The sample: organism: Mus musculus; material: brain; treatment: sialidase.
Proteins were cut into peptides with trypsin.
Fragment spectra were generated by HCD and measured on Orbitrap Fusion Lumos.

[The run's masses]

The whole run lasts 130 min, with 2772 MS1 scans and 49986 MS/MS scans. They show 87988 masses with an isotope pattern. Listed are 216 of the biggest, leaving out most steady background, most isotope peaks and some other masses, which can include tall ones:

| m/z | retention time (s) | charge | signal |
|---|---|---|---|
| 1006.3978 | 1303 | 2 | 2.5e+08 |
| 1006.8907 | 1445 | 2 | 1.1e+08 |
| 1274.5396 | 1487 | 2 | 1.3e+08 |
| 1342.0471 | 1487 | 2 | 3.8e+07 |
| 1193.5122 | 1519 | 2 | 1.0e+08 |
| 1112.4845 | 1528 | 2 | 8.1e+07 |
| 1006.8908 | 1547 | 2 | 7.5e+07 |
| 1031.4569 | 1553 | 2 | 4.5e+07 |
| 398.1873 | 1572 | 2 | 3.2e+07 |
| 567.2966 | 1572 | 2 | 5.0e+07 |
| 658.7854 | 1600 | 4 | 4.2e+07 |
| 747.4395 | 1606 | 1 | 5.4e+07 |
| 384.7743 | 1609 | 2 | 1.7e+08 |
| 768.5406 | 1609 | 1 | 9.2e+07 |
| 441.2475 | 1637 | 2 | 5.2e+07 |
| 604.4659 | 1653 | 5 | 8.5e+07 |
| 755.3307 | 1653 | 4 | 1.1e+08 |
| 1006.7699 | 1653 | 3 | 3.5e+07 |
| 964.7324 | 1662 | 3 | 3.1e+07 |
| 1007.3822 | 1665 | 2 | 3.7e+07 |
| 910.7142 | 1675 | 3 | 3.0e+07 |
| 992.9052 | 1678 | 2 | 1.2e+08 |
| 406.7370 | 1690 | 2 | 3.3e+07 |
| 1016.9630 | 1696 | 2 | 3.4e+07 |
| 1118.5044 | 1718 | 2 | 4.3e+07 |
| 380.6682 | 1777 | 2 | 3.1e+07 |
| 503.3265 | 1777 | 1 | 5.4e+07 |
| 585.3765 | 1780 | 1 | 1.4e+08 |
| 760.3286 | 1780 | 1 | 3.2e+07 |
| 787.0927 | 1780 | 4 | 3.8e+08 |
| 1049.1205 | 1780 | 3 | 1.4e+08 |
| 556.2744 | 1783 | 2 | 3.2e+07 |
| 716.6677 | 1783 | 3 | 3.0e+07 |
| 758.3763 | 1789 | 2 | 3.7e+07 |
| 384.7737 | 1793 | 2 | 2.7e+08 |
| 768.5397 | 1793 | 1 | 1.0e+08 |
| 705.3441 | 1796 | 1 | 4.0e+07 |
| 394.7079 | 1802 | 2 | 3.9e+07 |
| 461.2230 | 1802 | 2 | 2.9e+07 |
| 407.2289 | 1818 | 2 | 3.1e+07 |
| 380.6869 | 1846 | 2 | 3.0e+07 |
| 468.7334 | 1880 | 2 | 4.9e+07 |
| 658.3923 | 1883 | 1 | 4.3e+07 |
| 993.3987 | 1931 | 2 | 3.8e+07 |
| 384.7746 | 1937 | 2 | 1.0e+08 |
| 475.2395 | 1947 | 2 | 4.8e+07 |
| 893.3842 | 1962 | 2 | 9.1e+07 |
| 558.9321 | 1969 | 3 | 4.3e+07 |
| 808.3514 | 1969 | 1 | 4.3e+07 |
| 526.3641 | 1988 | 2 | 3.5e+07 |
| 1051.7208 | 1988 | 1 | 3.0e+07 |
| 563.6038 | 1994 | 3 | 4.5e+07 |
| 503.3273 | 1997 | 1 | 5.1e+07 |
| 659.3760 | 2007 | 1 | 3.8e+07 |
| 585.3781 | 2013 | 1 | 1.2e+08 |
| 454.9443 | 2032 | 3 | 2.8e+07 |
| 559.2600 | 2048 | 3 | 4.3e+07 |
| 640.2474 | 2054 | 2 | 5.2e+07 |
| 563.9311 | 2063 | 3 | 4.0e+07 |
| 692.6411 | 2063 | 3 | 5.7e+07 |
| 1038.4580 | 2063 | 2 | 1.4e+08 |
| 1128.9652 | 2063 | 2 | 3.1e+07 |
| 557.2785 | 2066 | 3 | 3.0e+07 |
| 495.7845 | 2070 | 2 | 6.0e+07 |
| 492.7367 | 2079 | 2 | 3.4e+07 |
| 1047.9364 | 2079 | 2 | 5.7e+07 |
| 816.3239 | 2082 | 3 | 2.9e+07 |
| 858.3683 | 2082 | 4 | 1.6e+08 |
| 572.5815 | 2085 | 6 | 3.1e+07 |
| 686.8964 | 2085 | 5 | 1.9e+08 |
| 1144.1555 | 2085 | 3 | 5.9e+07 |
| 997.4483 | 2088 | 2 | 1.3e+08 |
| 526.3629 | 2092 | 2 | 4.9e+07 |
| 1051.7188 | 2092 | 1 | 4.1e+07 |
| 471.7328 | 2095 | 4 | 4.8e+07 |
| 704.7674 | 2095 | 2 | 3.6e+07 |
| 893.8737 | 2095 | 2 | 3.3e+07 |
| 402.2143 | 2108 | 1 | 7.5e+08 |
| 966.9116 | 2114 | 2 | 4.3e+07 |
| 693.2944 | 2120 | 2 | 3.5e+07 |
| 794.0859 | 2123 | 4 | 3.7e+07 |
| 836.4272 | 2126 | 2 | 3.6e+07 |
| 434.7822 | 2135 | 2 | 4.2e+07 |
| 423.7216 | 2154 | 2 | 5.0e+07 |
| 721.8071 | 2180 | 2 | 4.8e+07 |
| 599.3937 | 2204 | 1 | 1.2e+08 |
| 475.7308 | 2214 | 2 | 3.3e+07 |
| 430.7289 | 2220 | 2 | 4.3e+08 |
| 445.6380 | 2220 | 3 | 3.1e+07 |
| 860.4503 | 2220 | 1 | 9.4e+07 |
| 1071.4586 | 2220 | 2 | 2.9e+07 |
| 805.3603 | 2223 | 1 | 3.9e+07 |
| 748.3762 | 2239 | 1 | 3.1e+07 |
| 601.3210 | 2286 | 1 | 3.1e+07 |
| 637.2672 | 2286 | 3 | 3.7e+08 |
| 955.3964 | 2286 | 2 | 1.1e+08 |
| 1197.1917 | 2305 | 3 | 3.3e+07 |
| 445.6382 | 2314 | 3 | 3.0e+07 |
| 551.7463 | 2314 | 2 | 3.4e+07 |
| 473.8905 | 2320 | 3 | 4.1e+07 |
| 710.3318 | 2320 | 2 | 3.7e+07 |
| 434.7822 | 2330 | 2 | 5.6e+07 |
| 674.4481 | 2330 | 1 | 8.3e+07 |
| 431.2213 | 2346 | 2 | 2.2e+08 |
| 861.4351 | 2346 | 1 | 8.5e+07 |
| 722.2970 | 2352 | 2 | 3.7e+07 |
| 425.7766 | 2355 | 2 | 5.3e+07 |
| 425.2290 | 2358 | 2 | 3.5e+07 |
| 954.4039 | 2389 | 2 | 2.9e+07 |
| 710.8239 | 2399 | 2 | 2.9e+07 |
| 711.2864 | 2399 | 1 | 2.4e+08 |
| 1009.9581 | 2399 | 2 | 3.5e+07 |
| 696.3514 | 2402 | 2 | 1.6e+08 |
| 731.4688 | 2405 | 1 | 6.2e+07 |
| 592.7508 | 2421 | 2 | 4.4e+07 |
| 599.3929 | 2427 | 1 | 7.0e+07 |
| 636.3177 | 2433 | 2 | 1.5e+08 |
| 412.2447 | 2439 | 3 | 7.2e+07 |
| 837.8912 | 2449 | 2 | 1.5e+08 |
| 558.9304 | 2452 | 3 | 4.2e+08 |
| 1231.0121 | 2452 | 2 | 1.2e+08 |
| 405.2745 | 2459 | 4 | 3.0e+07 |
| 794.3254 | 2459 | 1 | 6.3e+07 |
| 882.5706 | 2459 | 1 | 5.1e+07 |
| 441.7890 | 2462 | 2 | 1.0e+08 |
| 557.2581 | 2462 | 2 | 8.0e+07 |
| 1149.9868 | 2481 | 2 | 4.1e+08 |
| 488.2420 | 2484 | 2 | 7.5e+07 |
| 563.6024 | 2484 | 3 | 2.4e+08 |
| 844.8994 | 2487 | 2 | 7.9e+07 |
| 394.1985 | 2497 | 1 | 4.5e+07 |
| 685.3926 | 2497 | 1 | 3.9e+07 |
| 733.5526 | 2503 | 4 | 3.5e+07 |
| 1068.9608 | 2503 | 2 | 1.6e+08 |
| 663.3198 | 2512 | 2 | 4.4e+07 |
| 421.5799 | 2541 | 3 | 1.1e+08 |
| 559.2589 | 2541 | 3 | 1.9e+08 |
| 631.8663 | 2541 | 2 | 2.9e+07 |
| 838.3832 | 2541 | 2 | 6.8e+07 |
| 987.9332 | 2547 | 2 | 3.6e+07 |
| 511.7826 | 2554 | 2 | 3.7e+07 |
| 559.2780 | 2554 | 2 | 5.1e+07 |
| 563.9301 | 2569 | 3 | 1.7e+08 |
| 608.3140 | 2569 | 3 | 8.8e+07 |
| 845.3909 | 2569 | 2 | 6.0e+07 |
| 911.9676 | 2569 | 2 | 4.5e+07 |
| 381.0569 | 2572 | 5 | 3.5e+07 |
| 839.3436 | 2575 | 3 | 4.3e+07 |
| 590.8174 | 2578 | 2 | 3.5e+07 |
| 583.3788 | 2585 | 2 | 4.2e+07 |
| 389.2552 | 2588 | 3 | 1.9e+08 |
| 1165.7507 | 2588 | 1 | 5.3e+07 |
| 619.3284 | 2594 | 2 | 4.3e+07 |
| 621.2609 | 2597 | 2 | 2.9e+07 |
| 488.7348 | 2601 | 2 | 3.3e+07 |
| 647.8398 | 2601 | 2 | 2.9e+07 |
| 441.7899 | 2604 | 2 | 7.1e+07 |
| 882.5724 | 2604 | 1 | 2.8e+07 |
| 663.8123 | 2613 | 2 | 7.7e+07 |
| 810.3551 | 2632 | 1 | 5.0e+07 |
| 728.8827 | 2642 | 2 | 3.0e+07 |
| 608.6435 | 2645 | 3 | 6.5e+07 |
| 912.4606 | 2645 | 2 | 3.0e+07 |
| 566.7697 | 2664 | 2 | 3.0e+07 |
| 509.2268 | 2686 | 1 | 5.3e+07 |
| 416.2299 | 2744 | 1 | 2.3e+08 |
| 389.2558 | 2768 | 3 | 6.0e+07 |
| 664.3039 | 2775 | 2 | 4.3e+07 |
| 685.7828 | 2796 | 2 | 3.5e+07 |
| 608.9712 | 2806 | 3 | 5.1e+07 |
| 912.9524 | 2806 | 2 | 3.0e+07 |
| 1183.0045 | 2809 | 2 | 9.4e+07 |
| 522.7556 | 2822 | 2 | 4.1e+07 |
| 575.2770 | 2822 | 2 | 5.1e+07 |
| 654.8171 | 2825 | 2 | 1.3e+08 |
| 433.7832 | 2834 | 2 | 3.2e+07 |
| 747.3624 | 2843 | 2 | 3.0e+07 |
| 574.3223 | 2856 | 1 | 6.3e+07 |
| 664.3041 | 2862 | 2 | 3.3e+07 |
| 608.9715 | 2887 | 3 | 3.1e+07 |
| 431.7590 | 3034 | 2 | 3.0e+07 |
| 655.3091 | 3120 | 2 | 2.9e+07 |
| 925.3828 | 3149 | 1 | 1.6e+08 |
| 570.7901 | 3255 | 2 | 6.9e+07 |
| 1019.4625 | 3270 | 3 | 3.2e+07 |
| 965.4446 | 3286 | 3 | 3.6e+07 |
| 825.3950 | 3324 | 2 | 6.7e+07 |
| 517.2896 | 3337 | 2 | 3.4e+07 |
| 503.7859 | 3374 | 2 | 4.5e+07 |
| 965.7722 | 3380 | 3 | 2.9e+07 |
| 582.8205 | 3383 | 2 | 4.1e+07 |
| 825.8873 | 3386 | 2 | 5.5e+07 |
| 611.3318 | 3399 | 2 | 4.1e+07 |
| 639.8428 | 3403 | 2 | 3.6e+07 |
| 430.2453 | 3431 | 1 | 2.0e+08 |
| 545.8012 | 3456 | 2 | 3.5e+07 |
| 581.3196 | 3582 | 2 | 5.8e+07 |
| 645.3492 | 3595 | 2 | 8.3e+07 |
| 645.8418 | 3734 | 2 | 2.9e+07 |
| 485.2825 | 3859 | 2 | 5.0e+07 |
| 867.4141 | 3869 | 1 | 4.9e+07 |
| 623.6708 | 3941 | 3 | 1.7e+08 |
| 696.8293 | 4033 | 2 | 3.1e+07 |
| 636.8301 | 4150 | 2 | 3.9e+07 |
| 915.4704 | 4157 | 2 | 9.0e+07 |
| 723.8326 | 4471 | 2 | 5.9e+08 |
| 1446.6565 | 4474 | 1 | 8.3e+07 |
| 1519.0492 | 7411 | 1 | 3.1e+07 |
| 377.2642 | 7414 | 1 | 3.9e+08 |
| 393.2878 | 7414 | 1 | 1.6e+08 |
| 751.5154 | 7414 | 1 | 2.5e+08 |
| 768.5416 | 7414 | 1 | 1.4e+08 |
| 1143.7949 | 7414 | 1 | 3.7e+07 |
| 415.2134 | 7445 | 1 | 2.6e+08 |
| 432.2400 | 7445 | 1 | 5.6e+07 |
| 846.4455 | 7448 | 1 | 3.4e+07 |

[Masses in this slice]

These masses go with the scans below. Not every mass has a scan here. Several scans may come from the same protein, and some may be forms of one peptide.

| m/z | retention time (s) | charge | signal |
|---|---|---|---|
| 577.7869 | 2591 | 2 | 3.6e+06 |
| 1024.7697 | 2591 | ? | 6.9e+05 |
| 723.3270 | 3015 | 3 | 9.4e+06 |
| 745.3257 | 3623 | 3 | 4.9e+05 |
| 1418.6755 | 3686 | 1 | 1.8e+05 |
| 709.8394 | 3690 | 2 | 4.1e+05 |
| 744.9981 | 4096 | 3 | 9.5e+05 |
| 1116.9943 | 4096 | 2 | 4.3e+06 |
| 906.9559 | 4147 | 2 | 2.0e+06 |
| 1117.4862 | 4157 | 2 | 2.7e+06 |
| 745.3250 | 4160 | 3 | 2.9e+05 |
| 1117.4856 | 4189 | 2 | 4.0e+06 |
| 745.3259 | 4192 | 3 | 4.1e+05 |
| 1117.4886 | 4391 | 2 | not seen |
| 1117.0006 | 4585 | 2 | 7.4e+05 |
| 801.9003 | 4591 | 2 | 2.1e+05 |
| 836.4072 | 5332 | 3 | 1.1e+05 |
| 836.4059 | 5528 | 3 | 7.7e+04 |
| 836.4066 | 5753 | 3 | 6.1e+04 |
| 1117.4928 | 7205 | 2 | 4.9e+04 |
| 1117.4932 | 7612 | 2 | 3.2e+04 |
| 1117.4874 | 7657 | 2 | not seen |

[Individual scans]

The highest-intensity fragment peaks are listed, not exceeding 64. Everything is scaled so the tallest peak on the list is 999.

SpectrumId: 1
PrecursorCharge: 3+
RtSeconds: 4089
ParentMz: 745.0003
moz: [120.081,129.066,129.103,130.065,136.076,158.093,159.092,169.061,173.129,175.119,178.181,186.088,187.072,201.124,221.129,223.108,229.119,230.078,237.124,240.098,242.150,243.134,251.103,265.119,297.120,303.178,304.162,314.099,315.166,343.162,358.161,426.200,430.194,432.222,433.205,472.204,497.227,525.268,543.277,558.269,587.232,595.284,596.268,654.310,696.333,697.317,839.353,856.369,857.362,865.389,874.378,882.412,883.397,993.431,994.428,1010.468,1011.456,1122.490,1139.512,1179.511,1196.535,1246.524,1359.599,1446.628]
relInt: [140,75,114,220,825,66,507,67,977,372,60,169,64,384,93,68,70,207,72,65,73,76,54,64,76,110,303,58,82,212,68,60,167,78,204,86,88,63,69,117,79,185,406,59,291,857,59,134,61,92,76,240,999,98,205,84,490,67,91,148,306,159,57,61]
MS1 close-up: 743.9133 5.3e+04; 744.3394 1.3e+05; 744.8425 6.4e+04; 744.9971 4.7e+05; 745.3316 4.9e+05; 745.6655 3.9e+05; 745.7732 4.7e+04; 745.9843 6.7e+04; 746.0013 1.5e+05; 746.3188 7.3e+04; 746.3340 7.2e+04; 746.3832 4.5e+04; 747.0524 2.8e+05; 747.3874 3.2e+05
Interpretation: TVNDLEDSYGQQWTYEQ[+0.9840]R, 98%
Source protein: Sodium/potassium-transporting ATPase subunit alpha-3 (Atp1a3, Q6PIC6)
Annotation: 883.397 y6, 173.129 a2, 697.317 y5, 136.076 imm. Y, 159.092 imm. W, 1011.456 y7, 596.268 y4, 201.124 b2, 175.119 y1, 1196.535 y9, 304.162 y2, 343.162 internal NDL, 230.078 internal ND, 994.428 y7-NH3, 433.205 y3, 186.088 internal GQ, 430.194 b4, 1179.511 y9-NH3, 856.369 b8-H2O, 865.389 y6-H2O, 1139.512 y8, 497.227 y7-H2O²⁺, 472.204 internal NDLE, 315.166 b3, 243.134 internal LE, 874.378 b8, 237.124 internal TY-CO, 229.119 internal DL, 543.277 b5, 358.161 internal DLE, 223.108 internal SY-CO, 1122.490 y8-NH3, 158.093 y1-NH3, 265.119 internal TY, 525.268 b5-H2O, 857.362 b8-NH3, 1446.628 y11, 654.310 b6-H2O, 1359.599 y10, 251.103 internal SY

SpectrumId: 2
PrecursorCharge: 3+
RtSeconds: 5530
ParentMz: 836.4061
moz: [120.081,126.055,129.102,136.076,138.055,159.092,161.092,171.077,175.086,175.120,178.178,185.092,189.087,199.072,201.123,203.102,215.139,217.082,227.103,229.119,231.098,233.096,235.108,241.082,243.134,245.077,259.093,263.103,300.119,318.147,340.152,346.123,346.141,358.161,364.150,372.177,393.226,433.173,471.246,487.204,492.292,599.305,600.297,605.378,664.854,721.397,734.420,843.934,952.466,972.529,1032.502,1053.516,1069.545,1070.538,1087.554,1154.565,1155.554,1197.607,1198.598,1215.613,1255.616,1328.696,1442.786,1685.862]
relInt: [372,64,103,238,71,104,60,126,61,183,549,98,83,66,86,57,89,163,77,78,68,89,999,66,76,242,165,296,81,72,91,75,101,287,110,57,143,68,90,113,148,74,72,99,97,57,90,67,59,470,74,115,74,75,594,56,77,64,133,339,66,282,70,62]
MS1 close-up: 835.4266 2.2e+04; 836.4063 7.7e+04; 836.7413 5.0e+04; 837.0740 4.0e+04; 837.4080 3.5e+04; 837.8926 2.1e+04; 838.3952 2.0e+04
Interpretation: DFTSEQ[+0.9840]IDEILQN[+0.9840]HTEIVFAR, 75%; alternatively DFTSEQIDEILQN[+0.9840]HTEIVFAR selected as M+1, 15%
Either deamidation, or the instrument picked a heavier isotope.
Source protein: Sodium/potassium-transporting ATPase subunit alpha-3 (Atp1a3, Q6PIC6)
Annotation (top candidate): 235.108 a2, 1087.554 y9, 972.529 y8, 120.081 imm. F, 1215.613 y10, 263.103 b2, 358.161 internal Q[+0.9840]ID, 1328.696 y11, 245.077 internal DE, 175.120 y1, 259.093 internal EQ[+0.9840], 217.082 internal SE, 492.292 y4, 393.226 y3, 1198.598 y10-NH3, 171.077 internal TS-H2O, 487.204 internal EQ[+0.9840]ID, 364.150 b3, 346.141 b3-H2O, 605.378 y5, 664.854 y11²⁺, 734.420 y6, 471.246 internal IDEI, 215.139 internal Q[+0.9840]I-CO, 201.123 internal ID-CO, 189.087 internal TS, 229.119 internal ID, 243.134 internal Q[+0.9840]I, 1070.538 y9-NH3, 346.123 internal SEQ[+0.9840], 1069.545 y9-H2O, 599.305 y10-H2O²⁺, 433.173 b4-H2O, 231.098 internal TE, 241.082 internal EQ[+0.9840]-H2O, 199.072 internal SE-H2O, 1197.607 y10-H2O, 1685.862 y14, 161.092 internal TS-CO, 203.102 internal TE-CO, 721.397 y12²⁺, 372.177 internal EQ[+0.9840]I

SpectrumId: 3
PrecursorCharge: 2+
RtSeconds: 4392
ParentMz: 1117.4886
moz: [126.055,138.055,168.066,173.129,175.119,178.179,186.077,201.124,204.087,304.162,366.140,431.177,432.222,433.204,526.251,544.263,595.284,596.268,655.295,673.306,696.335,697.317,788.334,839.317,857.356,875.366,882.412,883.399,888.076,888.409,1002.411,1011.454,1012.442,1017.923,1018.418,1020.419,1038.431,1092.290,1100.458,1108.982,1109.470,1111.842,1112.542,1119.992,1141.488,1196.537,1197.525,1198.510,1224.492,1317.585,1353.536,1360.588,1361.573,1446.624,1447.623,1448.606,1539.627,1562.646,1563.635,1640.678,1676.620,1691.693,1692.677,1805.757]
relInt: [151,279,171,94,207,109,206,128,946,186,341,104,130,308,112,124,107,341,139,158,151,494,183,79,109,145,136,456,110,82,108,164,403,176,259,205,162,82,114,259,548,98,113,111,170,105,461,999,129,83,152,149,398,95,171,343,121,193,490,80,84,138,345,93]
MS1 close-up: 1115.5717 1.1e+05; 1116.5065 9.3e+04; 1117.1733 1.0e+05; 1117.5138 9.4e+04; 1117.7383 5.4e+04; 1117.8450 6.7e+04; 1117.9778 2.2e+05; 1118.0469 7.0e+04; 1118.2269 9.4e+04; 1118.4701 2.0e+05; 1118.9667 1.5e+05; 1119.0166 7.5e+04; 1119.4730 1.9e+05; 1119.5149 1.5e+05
Against scan 1, this peptide measures about 0.98 Da heavier. The peaks in common include scan 1's y2, y3, y4, y5, y6, y7, y9 and y11. Moved by the same mass: that scan's b4 to 431.177, b5 to 544.263, b8 to 875.366.
Interpretation: TVN[+0.9840]DLEDSYGQQWTYEQ[+0.9840]R, 98%
Source protein: Sodium/potassium-transporting ATPase subunit alpha-3 (Atp1a3, Q6PIC6)
Annotation: 697.317 y5, 883.399 y6, 596.268 y4, 433.204 y3, 175.119 y1, 1020.419 b9-H2O, 304.162 y2, 788.334 b7, 1011.454 y7, 1038.431 b9, 673.306 b6, 875.366 b8, 655.295 b6-H2O, 201.124 b2, 544.263 b5, 526.251 b5-H2O, 857.356 b8-H2O, 1196.537 y9, 431.177 b4, 1446.624 y11, 173.129 a2

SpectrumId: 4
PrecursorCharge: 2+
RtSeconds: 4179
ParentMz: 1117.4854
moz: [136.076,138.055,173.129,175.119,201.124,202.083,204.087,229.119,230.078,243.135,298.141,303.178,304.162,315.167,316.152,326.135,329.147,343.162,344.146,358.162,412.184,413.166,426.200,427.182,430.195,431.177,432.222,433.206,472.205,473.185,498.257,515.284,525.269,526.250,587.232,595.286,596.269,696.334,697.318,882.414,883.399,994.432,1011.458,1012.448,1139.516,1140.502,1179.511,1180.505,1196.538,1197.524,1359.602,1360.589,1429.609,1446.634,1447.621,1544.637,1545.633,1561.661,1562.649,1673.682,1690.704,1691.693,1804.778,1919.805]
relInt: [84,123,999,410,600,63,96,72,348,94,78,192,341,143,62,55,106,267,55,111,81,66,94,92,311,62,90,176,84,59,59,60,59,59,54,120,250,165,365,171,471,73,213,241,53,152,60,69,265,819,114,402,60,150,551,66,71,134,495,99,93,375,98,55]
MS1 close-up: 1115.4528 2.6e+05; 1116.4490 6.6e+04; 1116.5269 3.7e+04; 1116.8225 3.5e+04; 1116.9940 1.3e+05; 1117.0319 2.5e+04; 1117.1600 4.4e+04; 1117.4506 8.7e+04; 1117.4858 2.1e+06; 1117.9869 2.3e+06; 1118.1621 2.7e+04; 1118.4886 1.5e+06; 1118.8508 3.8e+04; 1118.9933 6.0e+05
Same precursor as scan 3, but 4 min earlier. A modification may sit on another residue here, which would move the fragments between the two sites. Shared peaks include that scan's b2, y1, y2, y3, y4, y5, y6 and y7.
Interpretation: TVNDLEDSYGQ[+0.9840]QWTYEQ[+0.9840]R, 70%; alternatively TVNDLEDSYGQQ[+0.9840]WTYEQ[+0.9840]R, 25%
The site of the modification is ambiguous.
Source protein: Sodium/potassium-transporting ATPase subunit alpha-3 (Atp1a3, Q6PIC6)
Annotation (top candidate): 173.129 a2, 1197.524 y9, 201.124 b2, 1447.621 y11, 1562.649 y12, 883.399 y6, 175.119 y1, 1360.589 y10, 1691.693 y13, 697.318 y5, 230.078 internal ND, 304.162 y2, 430.195 b4, 343.162 internal NDL, 596.269 y4, 1011.458 y7, 433.206 y3, 1140.502 y8, 315.167 b3, 358.162 internal DLE, 329.147 internal VND, 1673.682 y13-H2O, 1804.778 y14, 243.135 internal LE, 472.205 internal NDLE, 136.076 imm. Y, 412.184 b4-H2O, 298.141 b3-NH3, 994.432 y7-NH3, 229.119 internal DL, 1545.633 y12-NH3, 1180.505 y9-NH3, 413.166 b4-NH3, 1544.637 y12-H2O, 202.083 internal ND-CO, 1179.511 y9-H2O, 1429.609 y11-H2O, 526.250 b5-NH3, 525.269 b5-H2O, 1919.805 y15

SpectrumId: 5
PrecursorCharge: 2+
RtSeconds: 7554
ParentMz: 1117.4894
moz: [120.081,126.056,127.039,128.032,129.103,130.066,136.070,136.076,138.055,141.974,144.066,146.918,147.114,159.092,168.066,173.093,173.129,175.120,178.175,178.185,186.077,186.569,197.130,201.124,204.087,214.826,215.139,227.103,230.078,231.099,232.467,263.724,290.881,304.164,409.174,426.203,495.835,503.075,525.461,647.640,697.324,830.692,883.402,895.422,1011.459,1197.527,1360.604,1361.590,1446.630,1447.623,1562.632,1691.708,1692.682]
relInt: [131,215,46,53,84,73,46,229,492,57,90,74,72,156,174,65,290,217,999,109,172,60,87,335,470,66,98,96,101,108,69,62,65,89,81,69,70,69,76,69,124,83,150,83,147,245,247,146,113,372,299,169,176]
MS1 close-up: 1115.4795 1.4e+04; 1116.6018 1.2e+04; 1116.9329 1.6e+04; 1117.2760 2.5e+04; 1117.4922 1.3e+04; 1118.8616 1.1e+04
The same precursor as scan 3, but 53 min later. A modification may sit on another residue here, which would move the fragments between the two sites. Recurring here: scan 3's b2, y1, y2, y5, y6 and y7.
Interpretation: TVNDLEDSYGQ[+0.9840]QWTYEQ[+0.9840]R, 95%
Source protein: Sodium/potassium-transporting ATPase subunit alpha-3 (Atp1a3, Q6PIC6)
Annotation: 1447.623 y11, 201.124 b2, 1562.632 y12, 173.129 a2, 1360.604 y10, 1197.527 y9, 136.076 imm. Y, 175.120 y1, 1691.708 y13, 159.092 imm. W, 883.402 y6, 1011.459 y7, 697.324 y5, 304.164 y2

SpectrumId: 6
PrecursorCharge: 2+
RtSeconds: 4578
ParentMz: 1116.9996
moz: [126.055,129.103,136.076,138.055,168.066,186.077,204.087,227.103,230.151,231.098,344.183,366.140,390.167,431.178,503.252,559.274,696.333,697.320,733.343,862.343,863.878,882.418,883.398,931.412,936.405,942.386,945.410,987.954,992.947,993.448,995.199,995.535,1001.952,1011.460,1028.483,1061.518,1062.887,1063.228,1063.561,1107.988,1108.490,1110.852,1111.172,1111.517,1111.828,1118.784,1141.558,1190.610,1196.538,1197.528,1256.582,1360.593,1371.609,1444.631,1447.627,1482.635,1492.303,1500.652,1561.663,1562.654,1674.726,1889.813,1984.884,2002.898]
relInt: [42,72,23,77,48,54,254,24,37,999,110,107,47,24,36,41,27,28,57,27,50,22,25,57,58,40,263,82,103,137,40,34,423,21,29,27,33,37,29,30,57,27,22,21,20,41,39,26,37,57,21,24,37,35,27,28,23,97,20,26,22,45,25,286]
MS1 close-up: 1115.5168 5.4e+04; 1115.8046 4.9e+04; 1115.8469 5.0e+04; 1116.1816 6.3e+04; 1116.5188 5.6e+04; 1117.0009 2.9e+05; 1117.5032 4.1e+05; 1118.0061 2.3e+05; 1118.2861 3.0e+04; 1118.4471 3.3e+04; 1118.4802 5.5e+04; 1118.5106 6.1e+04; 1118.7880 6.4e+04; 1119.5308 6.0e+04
Interpretation: TVNDLEDSYGQQWTYEQ[+0.9840]R, 30%; alternatively TVNDLEDSYGQQ[+0.9840]WTYEQR, 25%; alternatively another sequence or form, 45%
The site of the modification is ambiguous.
Source protein: Sodium/potassium-transporting ATPase subunit alpha-3 (Atp1a3, Q6PIC6), if the peptide is right
Annotation (top candidate): 993.448 y7-H2O, 1108.490 prec-NH3²⁺, 1196.538 y9, 1107.988 prec-H2O²⁺, 697.320 y5, 1562.654 y12 13C, 883.398 y6, 136.076 imm. Y, 1011.460 y7, 1561.663 y12

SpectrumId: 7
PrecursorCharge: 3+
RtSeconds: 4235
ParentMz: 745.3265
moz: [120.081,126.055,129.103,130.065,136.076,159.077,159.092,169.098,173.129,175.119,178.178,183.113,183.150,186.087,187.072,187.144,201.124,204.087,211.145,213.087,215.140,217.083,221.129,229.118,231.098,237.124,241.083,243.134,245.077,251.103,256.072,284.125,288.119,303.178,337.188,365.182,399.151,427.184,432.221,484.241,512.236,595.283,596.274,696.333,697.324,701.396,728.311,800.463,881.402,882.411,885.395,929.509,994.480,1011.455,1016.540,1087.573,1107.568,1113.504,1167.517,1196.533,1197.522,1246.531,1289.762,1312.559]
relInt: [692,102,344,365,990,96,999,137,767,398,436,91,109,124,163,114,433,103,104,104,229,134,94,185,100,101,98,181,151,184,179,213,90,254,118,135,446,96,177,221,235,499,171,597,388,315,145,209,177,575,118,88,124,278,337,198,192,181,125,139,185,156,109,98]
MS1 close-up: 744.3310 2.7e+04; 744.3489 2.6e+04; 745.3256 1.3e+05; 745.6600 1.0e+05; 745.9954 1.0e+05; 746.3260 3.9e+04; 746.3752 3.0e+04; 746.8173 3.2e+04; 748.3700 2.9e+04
The same neutral mass as scan 3, in a different charge state, but 3 min earlier. A modification may sit on another residue here, which would move the fragments between the two sites. The peaks in common include that scan's b2, y1 and y7.
Interpretation: TVNDLEDSYGQ[+0.9840]Q[+0.9840]WTYEQR, 50%; alternatively TVN[+0.9840]DLEDSYGQQ[+0.9840]WTYEQR, 40%
The site of the modification is ambiguous.
Source protein: Sodium/potassium-transporting ATPase subunit alpha-3 (Atp1a3, Q6PIC6)
Annotation (top candidate): 159.092 imm. W, 136.076 imm. Y, 173.129 a2, 696.333 y5, 882.411 y6, 595.283 y4, 201.124 b2, 175.119 y1, 1011.455 y7, 303.178 y2, 1197.522 y9, 432.221 y3, 183.113 b2-H2O

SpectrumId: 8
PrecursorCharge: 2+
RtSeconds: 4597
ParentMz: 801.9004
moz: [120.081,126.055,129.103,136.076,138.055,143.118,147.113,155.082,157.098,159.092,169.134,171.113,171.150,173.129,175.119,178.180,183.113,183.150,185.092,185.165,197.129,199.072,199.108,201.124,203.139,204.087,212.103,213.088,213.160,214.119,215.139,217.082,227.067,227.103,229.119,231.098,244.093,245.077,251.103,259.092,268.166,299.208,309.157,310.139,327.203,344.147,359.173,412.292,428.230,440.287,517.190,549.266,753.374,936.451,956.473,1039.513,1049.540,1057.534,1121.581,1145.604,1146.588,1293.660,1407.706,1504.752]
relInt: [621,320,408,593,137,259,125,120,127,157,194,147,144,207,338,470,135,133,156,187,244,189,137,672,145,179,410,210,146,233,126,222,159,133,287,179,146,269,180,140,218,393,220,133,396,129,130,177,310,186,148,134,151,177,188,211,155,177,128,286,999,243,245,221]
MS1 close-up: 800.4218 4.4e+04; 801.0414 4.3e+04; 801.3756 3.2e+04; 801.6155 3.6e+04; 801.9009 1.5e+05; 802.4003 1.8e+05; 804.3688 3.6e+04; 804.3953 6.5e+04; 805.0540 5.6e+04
Interpretation: GVGIISEGNETVEDIA, 90%
Source protein: Sodium/potassium-transporting ATPase subunit alpha-3 (Atp1a3, Q6PIC6) (or a close relative)
Annotation: 129.103 a2, 327.203 b4, 299.208 a4, 214.119 b3, 1039.513 b11-H2O, 956.473 b10, 440.287 b5, 412.292 a5, 203.139 y2, 157.098 b2

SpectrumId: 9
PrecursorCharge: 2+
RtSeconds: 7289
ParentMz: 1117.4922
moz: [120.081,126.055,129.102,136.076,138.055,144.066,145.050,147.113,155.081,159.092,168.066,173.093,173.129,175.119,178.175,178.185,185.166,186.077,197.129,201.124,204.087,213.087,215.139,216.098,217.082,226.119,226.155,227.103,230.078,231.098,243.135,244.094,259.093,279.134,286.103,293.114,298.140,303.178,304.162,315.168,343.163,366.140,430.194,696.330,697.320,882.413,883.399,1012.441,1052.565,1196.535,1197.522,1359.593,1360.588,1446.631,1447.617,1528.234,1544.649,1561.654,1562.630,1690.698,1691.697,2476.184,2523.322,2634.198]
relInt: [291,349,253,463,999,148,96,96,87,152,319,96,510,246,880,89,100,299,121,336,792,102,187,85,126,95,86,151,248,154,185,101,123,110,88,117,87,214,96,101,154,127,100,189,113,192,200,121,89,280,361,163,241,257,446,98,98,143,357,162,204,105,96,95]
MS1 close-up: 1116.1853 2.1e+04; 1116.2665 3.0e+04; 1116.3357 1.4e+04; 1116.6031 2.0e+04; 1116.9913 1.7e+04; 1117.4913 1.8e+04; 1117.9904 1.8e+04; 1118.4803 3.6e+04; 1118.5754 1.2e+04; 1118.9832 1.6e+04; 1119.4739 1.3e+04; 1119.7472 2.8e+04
Same precursor as scan 5, but 4 min earlier. A modification may sit on another residue here, which would move the fragments between the two sites. The peaks in common include scan 5's y1, y2, y5, y6, y9, y10, y11 and y13.
Interpretation: TVNDLEDSYGQQ[+0.9840]WTYEQ[+0.9840]R, 85%; alternatively another sequence or form, 15%
Source protein: Sodium/potassium-transporting ATPase subunit alpha-3 (Atp1a3, Q6PIC6)
Annotation: 173.129 a2, 136.076 imm. Y, 1447.617 y11, 1197.522 y9, 201.124 b2, 175.119 y1, 1360.588 y10, 1691.697 y13, 883.399 y6, 343.163 internal NDL, 159.092 imm. W, 1012.441 y7, 697.320 y5, 315.168 b3, 430.194 b4, 304.162 y2, 298.140 b3-NH3

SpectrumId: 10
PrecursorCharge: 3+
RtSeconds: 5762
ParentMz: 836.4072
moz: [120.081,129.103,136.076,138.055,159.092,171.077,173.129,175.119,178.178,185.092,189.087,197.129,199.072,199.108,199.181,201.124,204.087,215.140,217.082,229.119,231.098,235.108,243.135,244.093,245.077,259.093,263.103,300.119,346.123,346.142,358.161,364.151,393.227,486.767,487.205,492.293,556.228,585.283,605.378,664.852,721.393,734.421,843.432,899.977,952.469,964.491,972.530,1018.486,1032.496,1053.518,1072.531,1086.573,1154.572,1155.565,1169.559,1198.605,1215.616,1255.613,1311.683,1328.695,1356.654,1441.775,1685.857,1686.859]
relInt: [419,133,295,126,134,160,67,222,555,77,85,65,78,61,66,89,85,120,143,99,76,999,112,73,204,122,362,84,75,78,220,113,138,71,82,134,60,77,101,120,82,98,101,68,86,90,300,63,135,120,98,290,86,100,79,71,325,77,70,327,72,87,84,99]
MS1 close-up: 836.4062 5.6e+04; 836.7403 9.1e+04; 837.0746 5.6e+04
Interpretation: DFTSEQ[+0.9840]IDEILQ[+0.9840]NHTEIVFAR, 95%
Source protein: Sodium/potassium-transporting ATPase subunit alpha-3 (Atp1a3, Q6PIC6)
Annotation: 235.108 a2, 120.081 imm. F, 263.103 b2, 1328.695 y11, 1215.616 y10, 972.530 y8, 1086.573 y9, 175.119 y1, 358.161 internal Q[+0.9840]ID, 245.077 internal DE, 171.077 internal TS-H2O, 217.082 internal SE, 393.227 y3, 492.293 y4, 259.093 internal EQ[+0.9840], 664.852 y11²⁺, 215.140 internal Q[+0.9840]I-CO, 364.151 b3, 243.135 internal Q[+0.9840]I, 605.378 y5, 843.432 y14²⁺, 229.119 internal ID, 1686.859 y14 13C, 1072.531 y18²⁺, 734.421 y6, 964.491 y16²⁺, 201.124 internal ID-CO, 1441.775 y12, 189.087 internal TS, 1685.857 y14, 487.205 internal EQ[+0.9840]ID, 721.393 y12²⁺, 346.142 b3-H2O, 199.072 internal SE-H2O, 231.098 internal TE, 346.123 internal SEQ[+0.9840], 244.093 internal Q[+0.9840]N, 486.767 y8²⁺, 1311.683 y11-NH3, 899.977 y15²⁺

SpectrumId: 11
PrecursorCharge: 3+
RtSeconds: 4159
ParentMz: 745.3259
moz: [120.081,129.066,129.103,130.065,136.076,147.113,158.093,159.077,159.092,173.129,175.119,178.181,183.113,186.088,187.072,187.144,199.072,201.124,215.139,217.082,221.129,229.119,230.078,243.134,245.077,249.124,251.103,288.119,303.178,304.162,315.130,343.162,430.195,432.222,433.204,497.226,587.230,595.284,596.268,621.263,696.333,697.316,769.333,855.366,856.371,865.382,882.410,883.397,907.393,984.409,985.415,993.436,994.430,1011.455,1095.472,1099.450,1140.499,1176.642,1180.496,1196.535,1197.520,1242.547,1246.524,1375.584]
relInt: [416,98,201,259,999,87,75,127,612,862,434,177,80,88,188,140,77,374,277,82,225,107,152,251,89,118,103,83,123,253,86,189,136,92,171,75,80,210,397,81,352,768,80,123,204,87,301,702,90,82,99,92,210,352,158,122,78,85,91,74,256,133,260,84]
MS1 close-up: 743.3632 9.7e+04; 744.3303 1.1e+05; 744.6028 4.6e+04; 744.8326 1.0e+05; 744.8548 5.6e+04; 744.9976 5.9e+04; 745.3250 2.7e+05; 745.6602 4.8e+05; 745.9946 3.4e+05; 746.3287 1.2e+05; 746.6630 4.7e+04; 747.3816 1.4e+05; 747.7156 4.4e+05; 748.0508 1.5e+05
Same neutral mass as scan 3, in a different charge state, but 4 min earlier. A modification may sit on another residue here, which would move the fragments between the two sites. The peaks in common include that scan's b2, y1, y2, y3, y4, y5, y6 and y7.
Interpretation: TVNDLEDSYGQ[+0.9840]QWTYEQ[+0.9840]R, 90%; alternatively TVNDLEDSYGQ[+0.9840]Q[+0.9840]WTYEQR, 5%
The site of the modification is ambiguous.
Source protein: Sodium/potassium-transporting ATPase subunit alpha-3 (Atp1a3, Q6PIC6)
Annotation (top candidate): 136.076 imm. Y, 173.129 a2, 697.316 y5, 883.397 y6, 159.092 imm. W, 175.119 y1, 596.268 y4, 201.124 b2, 1011.455 y7, 215.139 internal LE-CO, 1197.520 y9, 304.162 y2, 243.134 internal LE, 994.430 y7-NH3, 856.371 b8-H2O, 343.162 internal NDL, 187.072 internal GQ[+0.9840], 433.204 y3, 230.078 internal ND, 430.195 b4, 159.077 internal GQ[+0.9840]-CO, 229.119 internal DL, 251.103 internal SY, 993.436 y7-H2O, 1180.496 y9-NH3, 245.077 internal ED, 865.382 y6-H2O, 315.130 internal GQ[+0.9840]Q, 217.082 internal ED-CO, 183.113 b2-H2O, 769.333 b7-H2O, 1140.499 y8, 497.226 y7-H2O²⁺, 158.093 y1-NH3

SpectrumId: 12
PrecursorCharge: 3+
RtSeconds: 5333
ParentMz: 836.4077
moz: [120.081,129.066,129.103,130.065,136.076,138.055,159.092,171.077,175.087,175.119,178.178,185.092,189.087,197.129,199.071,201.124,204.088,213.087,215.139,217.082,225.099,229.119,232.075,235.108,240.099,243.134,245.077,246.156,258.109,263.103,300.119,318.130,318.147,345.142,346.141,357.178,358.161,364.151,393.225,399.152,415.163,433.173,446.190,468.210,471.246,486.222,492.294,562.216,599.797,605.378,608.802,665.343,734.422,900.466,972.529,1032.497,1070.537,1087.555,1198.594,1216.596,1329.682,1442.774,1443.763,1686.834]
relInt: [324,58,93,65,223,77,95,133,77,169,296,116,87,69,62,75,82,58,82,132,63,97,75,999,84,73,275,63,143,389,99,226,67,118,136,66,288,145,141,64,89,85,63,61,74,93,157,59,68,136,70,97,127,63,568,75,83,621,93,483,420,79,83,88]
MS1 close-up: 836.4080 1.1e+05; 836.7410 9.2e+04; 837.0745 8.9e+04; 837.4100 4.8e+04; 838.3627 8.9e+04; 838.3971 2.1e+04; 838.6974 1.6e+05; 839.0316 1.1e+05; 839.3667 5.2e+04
Same precursor as scan 10, but 7 min earlier. A modification may sit on another residue here, which would move the fragments between the two sites. Recurring here: that scan's b2, b3, y1, y3, y4, y5, y6 and y8.
Interpretation: DFTSEQIDEILQ[+0.9840]N[+0.9840]HTEIVFAR, 99%
Source protein: Sodium/potassium-transporting ATPase subunit alpha-3 (Atp1a3, Q6PIC6)
Annotation: 235.108 a2, 1087.555 y9, 972.529 y8, 1216.596 y10, 1329.682 y11, 263.103 b2, 120.081 imm. F, 358.161 internal IDE, 245.077 internal DE, 318.130 internal TSE, 175.119 y1, 492.294 y4, 364.151 b3, 258.109 internal EQ, 393.225 y3, 605.378 y5, 346.141 b3-H2O, 171.077 internal TS-H2O, 217.082 internal SE, 734.422 y6, 345.142 internal SEQ, 300.119 internal TSE-H2O, 665.343 y11²⁺, 229.119 internal ID, 1198.594 y10-H2O, 486.222 internal EQID, 1686.834 y14, 189.087 internal TS, 433.173 b4-H2O, 240.099 internal EQ-H2O, 1070.537 y9-NH3, 215.139 internal EI-CO, 1442.774 y12, 201.124 internal ID-CO, 471.246 internal IDEI, 243.134 internal EI, 608.802 y10²⁺, 599.797 y10-H2O²⁺, 357.178 internal QID, 246.156 y2, 446.190 internal TSEQ, 900.466 y15²⁺, 199.071 internal SE-H2O, 562.216 b5-H2O

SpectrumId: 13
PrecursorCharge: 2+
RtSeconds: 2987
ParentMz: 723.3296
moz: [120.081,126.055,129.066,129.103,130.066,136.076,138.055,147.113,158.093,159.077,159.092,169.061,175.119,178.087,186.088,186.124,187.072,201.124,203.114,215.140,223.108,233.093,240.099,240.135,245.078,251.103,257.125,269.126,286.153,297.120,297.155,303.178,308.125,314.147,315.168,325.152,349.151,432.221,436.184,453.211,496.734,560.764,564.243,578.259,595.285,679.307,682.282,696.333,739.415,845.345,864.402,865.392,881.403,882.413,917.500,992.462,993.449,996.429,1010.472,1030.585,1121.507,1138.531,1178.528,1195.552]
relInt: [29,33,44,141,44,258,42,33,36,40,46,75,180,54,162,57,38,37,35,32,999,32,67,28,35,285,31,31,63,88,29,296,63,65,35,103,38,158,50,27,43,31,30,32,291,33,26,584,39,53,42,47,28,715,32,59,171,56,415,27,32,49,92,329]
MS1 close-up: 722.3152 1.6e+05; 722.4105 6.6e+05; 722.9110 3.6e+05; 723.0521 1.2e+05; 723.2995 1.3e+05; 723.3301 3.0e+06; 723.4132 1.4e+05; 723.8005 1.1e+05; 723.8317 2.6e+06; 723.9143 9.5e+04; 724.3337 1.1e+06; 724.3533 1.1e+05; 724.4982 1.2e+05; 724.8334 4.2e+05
Interpretation: SYGQQWTYEQR, 99%
Source protein: Sodium/potassium-transporting ATPase subunit alpha-3 (Atp1a3, Q6PIC6) (or a close relative)
Annotation: 223.108 a2, 882.413 y6, 696.333 y5, 1010.472 y7, 1195.552 y9, 303.178 y2, 595.285 y4, 251.103 b2, 136.076 imm. Y, 175.119 y1, 993.449 y7-NH3, 186.088 internal GQ, 432.221 y3, 1178.528 y9-NH3, 314.147 internal GQQ, 308.125 b3, 286.153 y2-NH3, 992.462 y7-H2O, 996.429 b8-H2O, 436.184 b4, 1138.531 y8, 865.392 y6-NH3, 159.092 imm. W, 496.734 y7-H2O²⁺, 864.402 y6-H2O, 349.151 internal YGQ, 158.093 y1-NH3, 679.307 y5-NH3, 1121.507 y8-NH3, 233.093 b2-H2O, 578.259 y4-NH3, 257.125 internal QQ, 560.764 y8-H2O²⁺, 564.243 b5

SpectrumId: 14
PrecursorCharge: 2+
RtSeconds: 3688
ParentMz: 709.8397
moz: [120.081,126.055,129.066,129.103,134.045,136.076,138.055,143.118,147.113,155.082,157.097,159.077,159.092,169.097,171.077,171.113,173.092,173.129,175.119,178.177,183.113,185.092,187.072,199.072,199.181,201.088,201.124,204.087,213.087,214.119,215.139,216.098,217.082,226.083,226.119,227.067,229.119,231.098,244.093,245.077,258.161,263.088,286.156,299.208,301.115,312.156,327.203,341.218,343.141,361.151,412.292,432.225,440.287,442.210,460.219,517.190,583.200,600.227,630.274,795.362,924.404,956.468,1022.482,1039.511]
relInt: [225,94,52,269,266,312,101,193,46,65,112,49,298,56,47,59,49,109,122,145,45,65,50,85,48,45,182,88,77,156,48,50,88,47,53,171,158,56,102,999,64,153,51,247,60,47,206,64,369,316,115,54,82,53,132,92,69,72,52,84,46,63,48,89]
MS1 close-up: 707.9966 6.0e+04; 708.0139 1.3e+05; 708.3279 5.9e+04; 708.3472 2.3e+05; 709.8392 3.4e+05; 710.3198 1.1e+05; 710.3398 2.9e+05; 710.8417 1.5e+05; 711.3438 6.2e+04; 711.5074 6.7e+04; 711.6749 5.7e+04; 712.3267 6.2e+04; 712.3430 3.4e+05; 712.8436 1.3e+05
Relative to scan 8, the neutral mass is about 184.12 Da lighter. Recurring here: that scan's b2, b3, b4, b5 and b10.
Interpretation: GVGIISEGNETVED, 99%
Source protein: Sodium/potassium-transporting ATPase subunit alpha-3 (Atp1a3, Q6PIC6) (or a close relative)
Annotation: 245.077 y2-H2O, 129.103 a2, 134.045 y1, 299.208 a4, 327.203 b4, 214.119 b3, 263.088 y2, 412.292 a5, 157.097 b2, 1039.511 b11-H2O, 440.287 b5, 956.468 b10, 301.115 internal EGN

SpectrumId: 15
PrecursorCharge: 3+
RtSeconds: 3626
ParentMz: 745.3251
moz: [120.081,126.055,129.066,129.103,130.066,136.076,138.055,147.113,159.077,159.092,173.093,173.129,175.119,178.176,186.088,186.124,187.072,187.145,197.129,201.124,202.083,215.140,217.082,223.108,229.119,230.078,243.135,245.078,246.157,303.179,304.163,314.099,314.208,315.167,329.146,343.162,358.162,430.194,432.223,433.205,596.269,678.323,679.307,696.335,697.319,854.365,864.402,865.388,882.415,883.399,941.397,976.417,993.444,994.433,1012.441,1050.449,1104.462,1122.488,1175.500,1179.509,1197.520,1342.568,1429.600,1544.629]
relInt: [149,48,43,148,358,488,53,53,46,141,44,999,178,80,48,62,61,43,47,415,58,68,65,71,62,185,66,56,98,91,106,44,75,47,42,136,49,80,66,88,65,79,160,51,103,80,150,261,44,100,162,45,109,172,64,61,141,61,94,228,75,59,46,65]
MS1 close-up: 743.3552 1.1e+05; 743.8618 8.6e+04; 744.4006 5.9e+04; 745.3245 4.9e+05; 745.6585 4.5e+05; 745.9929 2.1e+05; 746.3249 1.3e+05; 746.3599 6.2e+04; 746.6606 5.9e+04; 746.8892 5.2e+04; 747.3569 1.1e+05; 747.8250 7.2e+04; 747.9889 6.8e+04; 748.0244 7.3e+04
The same precursor as scan 11, but 9 min earlier. A modification may sit on another residue here, which would move the fragments between the two sites. Recurring here: scan 11's b4, y1, y2, y3, y4, y5, y6 and y9.
Interpretation: TVNDLEDSYGQQ[+0.9840]WTYEQ[+0.9840]R, 50%; alternatively TVNDLEDSYGQ[+0.9840]QWTYEQ[+0.9840]R, 35%; alternatively TVNDLEDSYGQ[+0.9840]Q[+0.9840]WTYEQR, 5%
The site of the modification is ambiguous.
Source protein: Sodium/potassium-transporting ATPase subunit alpha-3 (Atp1a3, Q6PIC6)
Annotation (top candidate): 173.129 a2, 136.076 imm. Y, 201.124 b2, 865.388 y6-H2O, 1179.509 y9-H2O, 230.078 internal ND, 175.119 y1, 994.433 y7-H2O, 679.307 y5-H2O, 159.092 imm. W, 343.162 internal NDL, 304.163 y2, 697.319 y5, 883.399 y6, 433.205 y3, 430.194 b4, 1197.520 y9, 215.140 internal LE-CO, 243.135 internal LE, 1544.629 y12-H2O, 596.269 y4, 217.082 internal ED-CO, 1012.441 y7, 229.119 internal DL, 1122.488 y8-H2O, 1342.568 y10-H2O, 202.083 internal ND-CO, 245.078 internal ED, 358.162 internal DLE, 186.088 internal GQ, 315.167 b3, 1429.600 y11-H2O, 329.146 internal VND

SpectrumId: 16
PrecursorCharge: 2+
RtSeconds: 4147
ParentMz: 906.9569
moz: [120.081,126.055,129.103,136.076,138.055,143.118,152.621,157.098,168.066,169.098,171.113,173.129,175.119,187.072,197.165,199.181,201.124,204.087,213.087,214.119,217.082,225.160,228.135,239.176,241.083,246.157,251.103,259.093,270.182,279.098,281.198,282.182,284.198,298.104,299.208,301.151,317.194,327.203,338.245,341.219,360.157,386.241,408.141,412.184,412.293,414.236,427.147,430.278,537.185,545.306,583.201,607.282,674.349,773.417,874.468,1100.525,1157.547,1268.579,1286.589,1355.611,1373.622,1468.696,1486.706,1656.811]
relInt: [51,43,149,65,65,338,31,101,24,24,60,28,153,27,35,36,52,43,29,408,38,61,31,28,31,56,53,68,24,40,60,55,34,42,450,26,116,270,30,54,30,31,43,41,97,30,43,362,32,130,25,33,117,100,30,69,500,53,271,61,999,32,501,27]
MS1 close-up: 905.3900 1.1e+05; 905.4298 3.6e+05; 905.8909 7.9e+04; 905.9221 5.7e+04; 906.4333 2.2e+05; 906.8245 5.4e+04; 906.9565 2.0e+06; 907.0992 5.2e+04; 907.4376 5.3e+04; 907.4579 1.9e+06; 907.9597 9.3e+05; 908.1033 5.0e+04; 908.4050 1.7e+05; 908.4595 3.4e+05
Compared with scan 8, this peptide measures about 210.11 Da heavier. Recurring here: that scan's b2, b3 and b4.
Interpretation: GVGIISEGN[-17.0265]ETVEDIAAR, 75%; alternatively another sequence or form, 25%
Source protein: Sodium/potassium-transporting ATPase subunit alpha-3 (Atp1a3, Q6PIC6) (or a close relative), if the peptide is right
Annotation: 1373.622 y13, 1486.706 y14, 1157.547 y11, 299.208 a4, 214.119 b3, 430.278 y4, 143.118 internal GI-CO, 1286.589 y12, 327.203 b4, 175.119 y1, 129.103 a2, 545.306 y5, 674.349 y6, 317.194 y3, 157.098 b2, 773.417 y7, 1100.525 y10, 1355.611 y13-H2O, 171.113 internal GI, 246.157 y2, 201.124 internal IS, 217.082 internal SE, 284.198 internal GII, 1468.696 y14-H2O, 874.468 y8, 173.129 internal IS-CO, 187.072 internal EG, 1656.811 y16, 270.182 internal VGI

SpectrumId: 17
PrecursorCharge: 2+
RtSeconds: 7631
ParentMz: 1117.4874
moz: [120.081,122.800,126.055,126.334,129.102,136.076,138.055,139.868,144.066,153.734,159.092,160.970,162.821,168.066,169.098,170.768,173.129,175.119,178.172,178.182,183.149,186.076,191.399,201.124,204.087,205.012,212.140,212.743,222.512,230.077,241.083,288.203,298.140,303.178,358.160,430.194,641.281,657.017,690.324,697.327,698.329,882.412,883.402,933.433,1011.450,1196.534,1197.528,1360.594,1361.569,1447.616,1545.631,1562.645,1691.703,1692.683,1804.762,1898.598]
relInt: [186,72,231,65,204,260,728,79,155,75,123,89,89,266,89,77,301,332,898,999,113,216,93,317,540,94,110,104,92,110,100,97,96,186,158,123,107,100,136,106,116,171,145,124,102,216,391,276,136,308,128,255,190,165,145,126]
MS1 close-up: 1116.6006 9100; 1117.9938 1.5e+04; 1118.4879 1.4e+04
The same precursor as scan 3, but 54 min later. A modification may sit on another residue here, which would move the fragments between the two sites. The peaks in common include scan 3's b2, y1 and y7.
Interpretation: TVNDLEDSYGQ[+0.9840]Q[+0.9840]WTYEQR, 55%; alternatively TVNDLEDSYGQ[+0.9840]QWTYEQ[+0.9840]R, 40%
The site of the modification is ambiguous.
Source protein: Sodium/potassium-transporting ATPase subunit alpha-3 (Atp1a3, Q6PIC6)
Annotation (top candidate): 1197.528 y9, 175.119 y1, 201.124 b2, 1447.616 y11, 173.129 a2, 1360.594 y10, 136.076 imm. Y, 1562.645 y12, 303.178 y2, 882.412 y6, 358.160 internal DLE, 1804.762 y14, 159.092 imm. W, 430.194 b4, 1011.450 y7, 298.140 b3-NH3

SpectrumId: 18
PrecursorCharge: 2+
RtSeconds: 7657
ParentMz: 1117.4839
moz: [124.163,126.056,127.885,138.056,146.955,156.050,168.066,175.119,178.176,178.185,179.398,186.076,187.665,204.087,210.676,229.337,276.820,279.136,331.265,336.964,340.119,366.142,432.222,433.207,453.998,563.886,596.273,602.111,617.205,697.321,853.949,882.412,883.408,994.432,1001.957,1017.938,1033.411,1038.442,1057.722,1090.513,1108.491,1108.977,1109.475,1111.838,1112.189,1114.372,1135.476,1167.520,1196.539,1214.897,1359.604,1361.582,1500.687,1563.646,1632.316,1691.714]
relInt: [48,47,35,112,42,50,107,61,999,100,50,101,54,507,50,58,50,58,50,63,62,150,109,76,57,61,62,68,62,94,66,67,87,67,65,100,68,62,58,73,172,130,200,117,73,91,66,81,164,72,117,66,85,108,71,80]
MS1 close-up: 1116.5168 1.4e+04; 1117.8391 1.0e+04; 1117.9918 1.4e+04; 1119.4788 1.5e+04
Same neutral mass as scan 11, at another charge, but 58 min later. A modification may sit on another residue here, which would move the fragments between the two sites. Shared peaks include scan 11's y1, y3, y4, y5 and y6.
Interpretation: TVN[+0.9840]DLEDSYGQQWTYEQ[+0.9840]R, 70%; alternatively another sequence or form, 30%
Source protein: Sodium/potassium-transporting ATPase subunit alpha-3 (Atp1a3, Q6PIC6), if the peptide is right
Annotation: 1109.475 prec-NH3²⁺ 13C, 1108.491 prec-H2O²⁺, 1196.539 y9, 1108.977 prec-NH3²⁺, 1359.604 y10, 697.321 y5, 883.408 y6, 433.207 y3, 994.432 y7-NH3, 1038.442 b9, 596.273 y4, 175.119 y1

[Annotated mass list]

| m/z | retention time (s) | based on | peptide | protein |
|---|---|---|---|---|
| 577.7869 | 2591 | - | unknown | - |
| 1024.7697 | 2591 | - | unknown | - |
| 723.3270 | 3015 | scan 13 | SYGQQWTYEQR | Atp1a3 (or a close relative) |
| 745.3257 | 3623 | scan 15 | TVNDLEDSYGQQ[+0.9840]WTYEQ[+0.9840]R (site uncertain) | Atp1a3 |
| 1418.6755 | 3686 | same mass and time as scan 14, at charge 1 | GVGIISEGNETVED | Atp1a3 (or a close relative) |
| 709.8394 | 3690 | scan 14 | GVGIISEGNETVED | Atp1a3 (or a close relative) |
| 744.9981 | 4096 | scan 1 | TVNDLEDSYGQQWTYEQ[+0.9840]R | Atp1a3 |
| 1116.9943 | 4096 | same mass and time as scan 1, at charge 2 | TVNDLEDSYGQQWTYEQ[+0.9840]R | Atp1a3 |
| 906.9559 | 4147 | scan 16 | GVGIISEGN[-17.0265]ETVEDIAAR (uncertain) | Atp1a3 (or a close relative), if the peptide is right |
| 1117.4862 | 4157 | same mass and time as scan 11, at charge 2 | TVNDLEDSYGQ[+0.9840]QWTYEQ[+0.9840]R (site uncertain) | Atp1a3 |
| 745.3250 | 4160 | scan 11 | TVNDLEDSYGQ[+0.9840]QWTYEQ[+0.9840]R (site uncertain) | Atp1a3 |
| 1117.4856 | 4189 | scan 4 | TVNDLEDSYGQ[+0.9840]QWTYEQ[+0.9840]R (site uncertain) | Atp1a3 |
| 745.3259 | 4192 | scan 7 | TVNDLEDSYGQ[+0.9840]Q[+0.9840]WTYEQR (site uncertain) | Atp1a3 |
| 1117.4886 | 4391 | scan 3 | TVN[+0.9840]DLEDSYGQQWTYEQ[+0.9840]R | Atp1a3 |
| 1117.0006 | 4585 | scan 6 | TVNDLEDSYGQQWTYEQ[+0.9840]R (only a guess) | Atp1a3, if the peptide is right |
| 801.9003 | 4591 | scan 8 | GVGIISEGNETVEDIA | Atp1a3 (or a close relative) |
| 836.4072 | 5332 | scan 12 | DFTSEQIDEILQ[+0.9840]N[+0.9840]HTEIVFAR | Atp1a3 |
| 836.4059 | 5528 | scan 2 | DFTSEQ[+0.9840]IDEILQN[+0.9840]HTEIVFAR (uncertain) | Atp1a3 |
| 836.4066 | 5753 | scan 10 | DFTSEQ[+0.9840]IDEILQ[+0.9840]NHTEIVFAR | Atp1a3 |
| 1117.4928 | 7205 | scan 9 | TVNDLEDSYGQQ[+0.9840]WTYEQ[+0.9840]R | Atp1a3 |
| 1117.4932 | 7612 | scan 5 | TVNDLEDSYGQ[+0.9840]QWTYEQ[+0.9840]R | Atp1a3 |
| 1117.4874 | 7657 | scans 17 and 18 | TVN[+0.9840]DLEDSYGQQWTYEQ[+0.9840]R (uncertain) | Atp1a3, if the peptide is right |

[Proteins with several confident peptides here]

- Scans 1, 2, 3, 4, 5, 7, 8, 9, 10, 11, 12, 13, 14, 15 and 17: 5 peptides of Sodium/potassium-transporting ATPase subunit alpha-3 (Atp1a3, Q6PIC6). These scans cover residues 620-635, 662-682 and 884-901 of its 1013 residues. 3 of the peptides could also come from a close relative. Scans 6, 16 and 18 may belong here too.